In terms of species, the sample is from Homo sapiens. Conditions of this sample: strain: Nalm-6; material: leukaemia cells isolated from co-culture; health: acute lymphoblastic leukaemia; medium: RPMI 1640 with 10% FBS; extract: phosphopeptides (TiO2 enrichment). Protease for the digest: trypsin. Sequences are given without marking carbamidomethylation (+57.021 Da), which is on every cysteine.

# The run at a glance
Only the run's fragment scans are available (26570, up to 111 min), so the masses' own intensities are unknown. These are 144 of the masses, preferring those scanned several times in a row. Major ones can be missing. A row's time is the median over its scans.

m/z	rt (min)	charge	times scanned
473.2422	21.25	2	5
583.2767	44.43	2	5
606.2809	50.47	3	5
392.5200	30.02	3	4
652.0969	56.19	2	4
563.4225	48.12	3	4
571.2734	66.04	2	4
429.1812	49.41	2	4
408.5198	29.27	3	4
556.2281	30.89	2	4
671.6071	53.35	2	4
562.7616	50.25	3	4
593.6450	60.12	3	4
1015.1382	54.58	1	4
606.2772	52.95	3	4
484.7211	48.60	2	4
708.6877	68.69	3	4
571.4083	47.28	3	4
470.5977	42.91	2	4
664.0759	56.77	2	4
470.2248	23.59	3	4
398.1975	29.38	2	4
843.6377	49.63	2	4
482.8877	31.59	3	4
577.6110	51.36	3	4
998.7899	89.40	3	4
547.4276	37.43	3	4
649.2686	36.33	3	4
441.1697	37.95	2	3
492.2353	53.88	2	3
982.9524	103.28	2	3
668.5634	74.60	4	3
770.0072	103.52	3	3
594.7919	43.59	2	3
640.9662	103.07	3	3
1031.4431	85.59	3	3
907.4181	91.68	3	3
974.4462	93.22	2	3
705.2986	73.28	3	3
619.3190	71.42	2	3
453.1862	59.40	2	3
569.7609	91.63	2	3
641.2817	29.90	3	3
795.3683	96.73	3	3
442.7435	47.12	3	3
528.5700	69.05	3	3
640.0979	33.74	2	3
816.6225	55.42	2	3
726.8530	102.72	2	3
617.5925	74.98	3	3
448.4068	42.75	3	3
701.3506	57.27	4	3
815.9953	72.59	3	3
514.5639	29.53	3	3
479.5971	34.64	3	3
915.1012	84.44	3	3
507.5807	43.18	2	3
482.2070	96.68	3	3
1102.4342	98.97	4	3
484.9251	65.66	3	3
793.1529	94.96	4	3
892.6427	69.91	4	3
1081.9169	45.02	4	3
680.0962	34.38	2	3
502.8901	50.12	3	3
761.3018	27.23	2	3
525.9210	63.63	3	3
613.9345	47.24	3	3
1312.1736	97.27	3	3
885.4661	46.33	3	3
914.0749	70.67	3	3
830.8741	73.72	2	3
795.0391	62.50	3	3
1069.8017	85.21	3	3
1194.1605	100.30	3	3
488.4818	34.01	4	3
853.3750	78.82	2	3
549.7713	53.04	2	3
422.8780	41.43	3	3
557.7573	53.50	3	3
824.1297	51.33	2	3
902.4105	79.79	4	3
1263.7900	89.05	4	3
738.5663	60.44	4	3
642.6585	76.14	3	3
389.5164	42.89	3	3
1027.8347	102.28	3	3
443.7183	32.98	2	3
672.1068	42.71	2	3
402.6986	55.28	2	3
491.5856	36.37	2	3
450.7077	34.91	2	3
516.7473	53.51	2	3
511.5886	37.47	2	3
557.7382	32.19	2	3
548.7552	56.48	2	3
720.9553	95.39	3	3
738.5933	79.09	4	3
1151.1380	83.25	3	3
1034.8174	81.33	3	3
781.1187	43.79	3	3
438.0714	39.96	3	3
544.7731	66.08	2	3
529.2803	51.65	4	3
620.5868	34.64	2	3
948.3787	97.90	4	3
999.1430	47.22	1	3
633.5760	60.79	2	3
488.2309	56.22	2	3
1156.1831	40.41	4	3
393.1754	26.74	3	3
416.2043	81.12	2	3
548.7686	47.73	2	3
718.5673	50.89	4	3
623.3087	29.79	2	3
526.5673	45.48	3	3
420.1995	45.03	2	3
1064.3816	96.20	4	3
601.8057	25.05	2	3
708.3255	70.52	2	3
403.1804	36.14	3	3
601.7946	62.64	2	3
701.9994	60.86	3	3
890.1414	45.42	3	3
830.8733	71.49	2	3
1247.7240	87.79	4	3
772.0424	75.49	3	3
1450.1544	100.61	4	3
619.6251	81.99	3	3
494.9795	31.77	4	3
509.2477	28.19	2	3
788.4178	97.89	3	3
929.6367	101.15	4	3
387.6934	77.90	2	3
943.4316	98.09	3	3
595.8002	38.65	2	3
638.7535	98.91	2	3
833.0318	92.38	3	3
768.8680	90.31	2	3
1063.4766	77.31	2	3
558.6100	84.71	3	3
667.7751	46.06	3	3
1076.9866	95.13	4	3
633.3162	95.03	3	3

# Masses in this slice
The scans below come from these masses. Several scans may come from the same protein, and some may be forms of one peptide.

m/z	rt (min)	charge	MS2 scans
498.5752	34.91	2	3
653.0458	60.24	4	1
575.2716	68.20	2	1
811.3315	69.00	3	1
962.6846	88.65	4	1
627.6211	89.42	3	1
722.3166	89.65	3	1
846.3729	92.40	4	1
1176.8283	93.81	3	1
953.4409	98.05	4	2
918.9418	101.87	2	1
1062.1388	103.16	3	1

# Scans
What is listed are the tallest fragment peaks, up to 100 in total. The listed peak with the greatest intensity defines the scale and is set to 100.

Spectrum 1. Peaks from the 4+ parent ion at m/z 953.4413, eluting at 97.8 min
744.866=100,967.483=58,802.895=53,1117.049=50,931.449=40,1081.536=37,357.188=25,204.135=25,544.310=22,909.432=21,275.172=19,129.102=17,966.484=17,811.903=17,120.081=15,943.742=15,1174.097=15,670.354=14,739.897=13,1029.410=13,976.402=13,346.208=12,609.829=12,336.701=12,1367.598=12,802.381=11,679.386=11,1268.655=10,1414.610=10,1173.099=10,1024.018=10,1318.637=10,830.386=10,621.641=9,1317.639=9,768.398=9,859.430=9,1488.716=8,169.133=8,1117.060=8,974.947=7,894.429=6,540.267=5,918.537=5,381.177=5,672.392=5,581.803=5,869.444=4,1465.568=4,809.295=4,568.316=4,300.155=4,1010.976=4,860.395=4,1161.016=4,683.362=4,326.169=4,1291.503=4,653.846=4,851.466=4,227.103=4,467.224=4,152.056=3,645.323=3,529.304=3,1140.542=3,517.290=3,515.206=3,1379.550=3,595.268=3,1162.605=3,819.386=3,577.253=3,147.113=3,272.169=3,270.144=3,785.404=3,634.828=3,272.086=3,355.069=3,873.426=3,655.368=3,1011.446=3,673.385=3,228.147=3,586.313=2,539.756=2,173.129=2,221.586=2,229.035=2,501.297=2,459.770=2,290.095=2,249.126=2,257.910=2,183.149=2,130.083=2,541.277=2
Ions assigned: 147.11 (y1 +K), 204.14 (y2 +G), 275.17 (y3 +A), 346.21 (y4 +A), 544.31 (y6 +PT), 1029.41 (y10), 515.21 (y10++), 1291.50 (y12 +DF), 1465.57 (y14 +SS), 529.30 (b5), 586.31 (b6 +G), 683.36 (b7 +P), 851.47 (b9 +PA), 966.48 (b10 +D), 1140.54 (b12 +SS), 1268.66 (b13 +K), 634.83 (b13++), 739.90 (b15++ +PI), 768.40 (b16++ +G), 621.64 (b19+++ +PDD), 967.48 (b20++ +A), 645.32 (b20+++), 1024.02 (b21++ +I), 1081.54 (b22++ +D), 1117.05 (b23++ +A), 129.10 (y1-H2O), 670.35 (y8-H3PO4), 830.39 (y9-H3PO4), 539.76 (y11-H3PO4++), 1367.60 (y14-H3PO4), 1414.61 (y28-NH3++), 568.32 (b6-H2O), 249.13 (int FT), 270.14 (int PTA), 300.16 (int EGI), 381.18 (int PPAD), 120.08 (F immonium)
Peptide call: KEGITGPPADSSKPIGPDDAIDALSSDFTCGS(+79.97)PTAAGK
Confidence in the match: 98%
Other possibilities: n/a
Protein: Calpastatin (CAST, P20810)

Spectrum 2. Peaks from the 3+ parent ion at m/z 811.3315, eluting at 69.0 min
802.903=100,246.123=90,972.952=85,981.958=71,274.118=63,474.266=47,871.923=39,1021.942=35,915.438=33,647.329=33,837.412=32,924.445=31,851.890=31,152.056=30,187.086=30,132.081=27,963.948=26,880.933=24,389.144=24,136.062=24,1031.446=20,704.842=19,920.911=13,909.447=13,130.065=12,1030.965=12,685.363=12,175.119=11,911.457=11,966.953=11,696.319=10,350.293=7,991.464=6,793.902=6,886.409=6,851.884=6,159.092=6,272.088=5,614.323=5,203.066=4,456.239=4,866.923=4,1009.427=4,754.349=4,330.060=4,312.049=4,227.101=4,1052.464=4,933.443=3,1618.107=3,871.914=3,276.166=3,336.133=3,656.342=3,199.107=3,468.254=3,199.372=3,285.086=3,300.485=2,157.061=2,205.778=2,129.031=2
Ions assigned: 175.12 (y1 +R), 276.17 (y2 +T), 474.27 (y4 +PT), 1009.43 (y9), 696.32 (y12++ +RPE), 851.89 (y15++ +PVD), 274.12 (b2 +SW), 389.14 (b3 +D), 614.32 (y6-H3PO4), 685.36 (y7-H3PO4), 911.46 (y9-H3PO4), 647.33 (y12-H3PO4++), 704.84 (y13-H3PO4++), 802.90 (y15-H3PO4++), 886.41 (y16-H3PO4++), 246.12 (a2), 199.11 (int PT), 203.07 (int DS), 227.10 (int PE), 468.25 (int PVDR), 159.09 (W immonium)
Peptide call: SWDSSS(+79.97)PVDRPEPEAAS(+79.97)PTTR
Confidence in the match: 90%
Other possibilities: SWDS(+79.97)SSPVDRPEPEAAS(+79.97)PTTR, 5%
The doubt is over which residue is modified.
Protein: Zinc finger C3HC-type protein 1 (ZC3HC1, Q86WB0)

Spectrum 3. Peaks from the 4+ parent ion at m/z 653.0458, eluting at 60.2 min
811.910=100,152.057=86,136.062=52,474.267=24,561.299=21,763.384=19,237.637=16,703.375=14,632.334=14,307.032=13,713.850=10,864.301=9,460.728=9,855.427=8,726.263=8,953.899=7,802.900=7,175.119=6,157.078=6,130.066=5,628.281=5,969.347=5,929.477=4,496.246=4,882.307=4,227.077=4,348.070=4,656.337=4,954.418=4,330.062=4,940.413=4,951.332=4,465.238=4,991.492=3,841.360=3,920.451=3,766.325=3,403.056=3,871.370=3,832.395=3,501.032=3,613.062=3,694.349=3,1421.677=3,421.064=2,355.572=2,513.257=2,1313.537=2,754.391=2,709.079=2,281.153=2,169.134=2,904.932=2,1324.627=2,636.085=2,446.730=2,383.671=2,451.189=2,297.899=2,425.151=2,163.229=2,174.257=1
Ions assigned: 175.12 (y1 +R), 474.27 (y4 +PTT), 237.64 (y4++), 561.30 (y5 +S), 281.15 (y5++), 632.33 (y6 +A), 703.38 (y7 +A), 929.48 (y9 +PE), 465.24 (y9++), 656.34 (y12++ +RPE), 713.85 (y13++ +D), 763.38 (y14++ +V), 811.91 (y15++ +P), 855.43 (y16++ +S), 425.15 (b3 +T(+79.97)RS), 726.26 (b5 +WD), 953.90 (b16++), 802.90 (y15-H2O++), 513.26 (b4-H3PO4), 628.28 (b5-H3PO4), 882.31 (b7-H2O), 969.35 (b8-H2O), 694.35 (int PVDRPE)
Peptide call: T(+79.97)RSWDSSSPVDRPEPEAASPTTR
Confidence in the match: 50%
Other possibilities: TRS(+79.97)WDSSSPVDRPEPEAASPTTR, 50%
The doubt is over which residue is modified.
Protein: Zinc finger C3HC-type protein 1 (ZC3HC1, Q86WB0)

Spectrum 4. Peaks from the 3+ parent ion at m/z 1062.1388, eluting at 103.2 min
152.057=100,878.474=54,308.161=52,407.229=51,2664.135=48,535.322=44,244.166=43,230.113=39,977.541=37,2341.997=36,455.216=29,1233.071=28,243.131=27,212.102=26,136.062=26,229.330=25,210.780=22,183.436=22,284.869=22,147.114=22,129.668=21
Ions assigned: 147.11 (y1 +K), 407.23 (y3 +PY), 535.32 (y4 +K), 878.47 (y7 +QTN), 977.54 (y8 +V), 230.11 (b2 +QT), 212.10 (b2-H2O), 455.22 (b4-NH3)
Peptide call: QTLELCTFEEGS(+79.97)QMDNMLVQTNKPYK
Confidence in the match: 40%
Other possibilities: QTLELCT(+79.97)FEEGSQMDNMLVQTNKPYK, 20%; something unlisted, 40%
The doubt is over which residue is modified.
Protein: Zinc finger and BTB domain-containing protein 2 (ZBTB2, Q8N680), if the peptide is right

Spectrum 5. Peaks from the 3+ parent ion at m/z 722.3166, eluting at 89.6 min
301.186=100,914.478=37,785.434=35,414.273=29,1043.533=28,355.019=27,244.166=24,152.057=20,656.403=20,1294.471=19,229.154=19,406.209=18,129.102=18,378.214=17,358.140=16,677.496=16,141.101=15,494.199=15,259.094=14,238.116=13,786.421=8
Ions assigned: 244.17 (y2 +PK), 301.19 (y3 +G), 414.27 (y4 +L), 656.40 (y6 +EL), 785.43 (y7 +E), 914.48 (y8 +E), 1043.53 (y9 +E), 129.10 (y1-H2O), 259.09 (int EE)
Peptide call: VSS(+79.97)PAPMEGGEEEEELLGPK
Confidence in the match: 70%
Other possibilities: VS(+79.97)SPAPMEGGEEEEELLGPK, 20%
The doubt is over which residue is modified.
Protein: AT-rich interactive domain-containing protein 1A (ARID1A, O14497)

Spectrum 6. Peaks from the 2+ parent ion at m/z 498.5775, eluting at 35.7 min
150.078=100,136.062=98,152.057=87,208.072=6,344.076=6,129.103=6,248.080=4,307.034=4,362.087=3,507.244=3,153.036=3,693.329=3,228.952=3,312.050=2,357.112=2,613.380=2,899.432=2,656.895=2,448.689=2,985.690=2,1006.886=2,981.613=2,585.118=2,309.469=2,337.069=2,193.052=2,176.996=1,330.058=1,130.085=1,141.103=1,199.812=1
Ions assigned: nothing assigned
Peptide call: unknown

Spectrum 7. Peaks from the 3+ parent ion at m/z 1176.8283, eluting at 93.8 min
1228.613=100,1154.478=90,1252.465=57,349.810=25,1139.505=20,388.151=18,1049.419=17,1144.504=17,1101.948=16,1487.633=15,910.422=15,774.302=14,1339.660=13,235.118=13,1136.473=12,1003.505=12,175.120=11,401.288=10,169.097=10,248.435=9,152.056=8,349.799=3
Ions assigned: 175.12 (y1 +R), 401.29 (y3 +IL), 1003.51 (y9), 1228.61 (y11 +PQ), 388.15 (b3 +(+42.01)-MDV), 1252.47 (b10), 1339.66 (y12-NH3), 1154.48 (b10-H3PO4), 1101.95 (b19-H3PO4++), 235.12 (int PH)
Peptide call: (+42.01)-MDVAES(+79.97)PERDPHSPEDEEQPQGLSDDDILR
Confidence in the match: 50%
Other possibilities: (+42.01)-MDVAESPERDPHS(+79.97)PEDEEQPQGLSDDDILR, 5%; something unlisted, 45%
The doubt is over which residue is modified.
Protein: Zinc finger CCCH domain-containing protein 18 (ZC3H18, Q86VM9), if the peptide is right

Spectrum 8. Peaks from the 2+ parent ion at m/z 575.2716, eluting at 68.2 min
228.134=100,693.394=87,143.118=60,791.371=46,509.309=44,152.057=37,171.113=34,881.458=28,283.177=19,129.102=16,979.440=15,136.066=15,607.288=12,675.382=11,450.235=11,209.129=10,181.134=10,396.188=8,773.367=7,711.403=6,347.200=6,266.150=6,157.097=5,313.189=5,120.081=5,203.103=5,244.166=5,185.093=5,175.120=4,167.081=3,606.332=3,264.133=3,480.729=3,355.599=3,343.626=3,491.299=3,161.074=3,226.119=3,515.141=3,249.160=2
Ions assigned: 244.17 (y2 +PK), 607.29 (y5 +PVS(+79.97)), 791.37 (y7 +PS), 396.19 (y7++), 979.44 (y9 +GM), 171.11 (b2 +AV), 228.13 (b3 +G), 129.10 (y1-H2O), 313.19 (y3-H3PO4), 509.31 (y5-H3PO4), 693.39 (y7-H3PO4), 773.37 (y7-H2O), 347.20 (y7-H3PO4++), 881.46 (y9-H3PO4), 143.12 (a2), 157.10 (int VG), 167.08 (int PS-H2O), 185.09 (int PS)
Peptide call: AVGMPSPVS(+79.97)PK
Confidence in the match: 99%
Other possibilities: n/a
Protein: AF4/FMR2 family member 4 (AFF4, Q9UHB7)

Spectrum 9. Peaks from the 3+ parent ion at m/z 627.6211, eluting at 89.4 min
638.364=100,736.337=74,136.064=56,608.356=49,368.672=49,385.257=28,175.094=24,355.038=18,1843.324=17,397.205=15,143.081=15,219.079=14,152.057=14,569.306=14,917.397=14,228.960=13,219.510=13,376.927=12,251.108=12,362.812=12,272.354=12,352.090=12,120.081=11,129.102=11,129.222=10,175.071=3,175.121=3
Ions assigned: 175.12 (y1 +R), 385.26 (y3 +PL), 736.34 (y6 +PSS(+79.97)), 368.67 (y6++), 219.08 (b2 +SM), 917.40 (b10), 638.36 (y6-H3PO4), 352.09 (int PSS(+79.97)), 397.21 (int PGLE)
Peptide call: SMGTGDTPGLEVPSS(+79.97)PLR
Confidence in the match: 75%
Other possibilities: SMGTGDTPGLEVPS(+79.97)SPLR, 15%
The doubt is over which residue is modified.
Protein: Zinc finger C3HC-type protein 1 (ZC3HC1, Q86WB0)

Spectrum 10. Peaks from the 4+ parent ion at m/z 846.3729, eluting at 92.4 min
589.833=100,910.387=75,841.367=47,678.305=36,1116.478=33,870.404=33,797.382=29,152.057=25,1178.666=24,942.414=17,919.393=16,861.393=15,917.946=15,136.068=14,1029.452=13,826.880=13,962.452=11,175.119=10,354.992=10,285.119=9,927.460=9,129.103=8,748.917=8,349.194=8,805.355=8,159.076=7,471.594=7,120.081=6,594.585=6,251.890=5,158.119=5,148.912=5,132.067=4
Ions assigned: 175.12 (y1 +R), 678.31 (y6), 841.37 (y7 +Y), 942.41 (y8 +T), 1029.45 (y9 +S), 1116.48 (y10 +S), 919.39 (b17++), 826.88 (b16-H3PO4++), 870.40 (b17-H3PO4++), 910.39 (b17-H2O++), 159.08 (int AS), 120.08 (F immonium)
Peptide call: SGS(+79.97)FRDPTDDVHGSVLSLASSASSTYSSAEER
Confidence in the match: 30%
Other possibilities: SGSFRDPTDDVHGS(+79.97)VLSLASSASSTYSSAEER, 25%; S(+79.97)GSFRDPTDDVHGSVLSLASSASSTYSSAEER, 15%; SGSFRDPT(+79.97)DDVHGSVLSLASSASSTYSSAEER, 15%; something unlisted, 15%
The doubt is over which residue is modified.
Protein: Neuron navigator 1 (NAV1, Q8NEY1)

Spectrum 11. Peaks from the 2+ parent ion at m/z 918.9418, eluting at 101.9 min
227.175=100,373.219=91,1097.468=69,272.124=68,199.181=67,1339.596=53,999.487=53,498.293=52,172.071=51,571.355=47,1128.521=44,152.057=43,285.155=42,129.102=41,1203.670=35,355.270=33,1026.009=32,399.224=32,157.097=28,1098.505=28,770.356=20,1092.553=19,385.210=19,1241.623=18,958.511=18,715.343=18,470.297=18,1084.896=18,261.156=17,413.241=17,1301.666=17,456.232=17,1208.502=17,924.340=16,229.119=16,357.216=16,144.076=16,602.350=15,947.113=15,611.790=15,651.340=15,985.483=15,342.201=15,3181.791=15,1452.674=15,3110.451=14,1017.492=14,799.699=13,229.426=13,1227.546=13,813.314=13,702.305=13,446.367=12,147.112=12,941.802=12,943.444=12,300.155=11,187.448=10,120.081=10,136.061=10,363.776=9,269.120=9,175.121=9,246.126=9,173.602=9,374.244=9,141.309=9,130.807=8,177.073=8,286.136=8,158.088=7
Ions assigned: 175.12 (y1 +R), 373.22 (y3 +PT), 813.31 (y7), 1097.47 (y10 +GVQ), 1339.60 (y12 +LE), 1452.67 (y13 +L), 157.10 (b2 +GV), 272.12 (b3 +D), 385.21 (b4 +L), 498.29 (b5 +L), 715.34 (y7-H3PO4), 924.34 (y8-NH3), 999.49 (y10-H3PO4), 1128.52 (y11-H3PO4), 1208.50 (y11-H2O), 1241.62 (y12-H3PO4), 129.10 (a2), 357.22 (a4), 470.30 (a5), 285.16 (int GVQ), 300.16 (int LEG), 342.20 (int DLL), 399.22 (int LEGV), 413.24 (int LLEG)
Peptide call: GVDLLLEGVQGESS(+79.97)PTR
Confidence in the match: 85%
Other possibilities: GVDLLLEGVQGES(+79.97)SPTR, 15%
The doubt is over which residue is modified.
Protein: Ribosomal protein S6 kinase delta-1 (RPS6KC1, Q96S38)

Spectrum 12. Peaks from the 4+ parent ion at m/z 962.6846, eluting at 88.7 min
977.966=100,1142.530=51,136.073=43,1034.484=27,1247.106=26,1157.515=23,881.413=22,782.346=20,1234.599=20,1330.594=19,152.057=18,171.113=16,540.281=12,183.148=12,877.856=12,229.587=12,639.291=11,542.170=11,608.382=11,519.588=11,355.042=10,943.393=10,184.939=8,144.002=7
Ions assigned: 782.35 (y8), 881.41 (y9 +V), 1157.52 (y11 +FE), 977.97 (y19++), 1142.53 (y22++ +SQN), 171.11 (b2 +AV), 136.07 (Y immonium)
Peptide call: AVLTS(+79.97)QKSS(+79.97)EYPISQNPEGLSADKFEVSADSSTSK
Confidence in the match: 5%
Other possibilities: AVLTS(+79.97)QKS(+79.97)SEYPISQNPEGLSADKFEVSADSSTSK, 5%; AVLTSQKS(+79.97)S(+79.97)EYPISQNPEGLSADKFEVSADSSTSK, 5%; AVLTS(+79.97)QKSSEY(+79.97)PISQNPEGLSADKFEVSADSSTSK, 5%; something unlisted, 80%
The doubt is over which residue is modified.
Protein: Breast cancer type 1 susceptibility protein (BRCA1, P38398), if the peptide is right

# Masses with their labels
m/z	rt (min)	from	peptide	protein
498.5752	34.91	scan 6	not assigned	-
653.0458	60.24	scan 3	T(+79.97)RSWDSSSPVDRPEPEAASPTTR (site uncertain)	ZC3HC1
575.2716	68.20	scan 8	AVGMPSPVS(+79.97)PK	AFF4
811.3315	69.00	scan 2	SWDSSS(+79.97)PVDRPEPEAAS(+79.97)PTTR (site uncertain)	ZC3HC1
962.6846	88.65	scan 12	AVLTS(+79.97)QKSS(+79.97)EYPISQNPEGLSADKFEVSADSSTSK (only a guess)	BRCA1, if the peptide is right
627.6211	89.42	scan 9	SMGTGDTPGLEVPSS(+79.97)PLR (site uncertain)	ZC3HC1
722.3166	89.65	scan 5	VSS(+79.97)PAPMEGGEEEEELLGPK (site uncertain)	ARID1A
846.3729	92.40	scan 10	SGS(+79.97)FRDPTDDVHGSVLSLASSASSTYSSAEER (site uncertain)	NAV1
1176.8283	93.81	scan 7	(+42.01)-MDVAES(+79.97)PERDPHSPEDEEQPQGLSDDDILR (uncertain)	ZC3H18, if the peptide is right
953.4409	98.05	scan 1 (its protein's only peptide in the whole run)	KEGITGPPADSSKPIGPDDAIDALSSDFTCGS(+79.97)PTAAGK	CAST (rests on one peptide)
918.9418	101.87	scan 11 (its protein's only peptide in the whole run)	GVDLLLEGVQGESS(+79.97)PTR (site uncertain)	RPS6KC1 (rests on one peptide)
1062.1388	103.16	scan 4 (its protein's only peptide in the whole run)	QTLELCTFEEGS(+79.97)QMDNMLVQTNKPYK (only a guess)	ZBTB2, if the peptide is right (rests on one peptide)

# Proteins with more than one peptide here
- Scans 2, 3 and 9: 3 peptides of Zinc finger C3HC-type protein 1 (ZC3HC1, Q86WB0). These scans cover residues 352-374 and 381-398 of its 502 residues.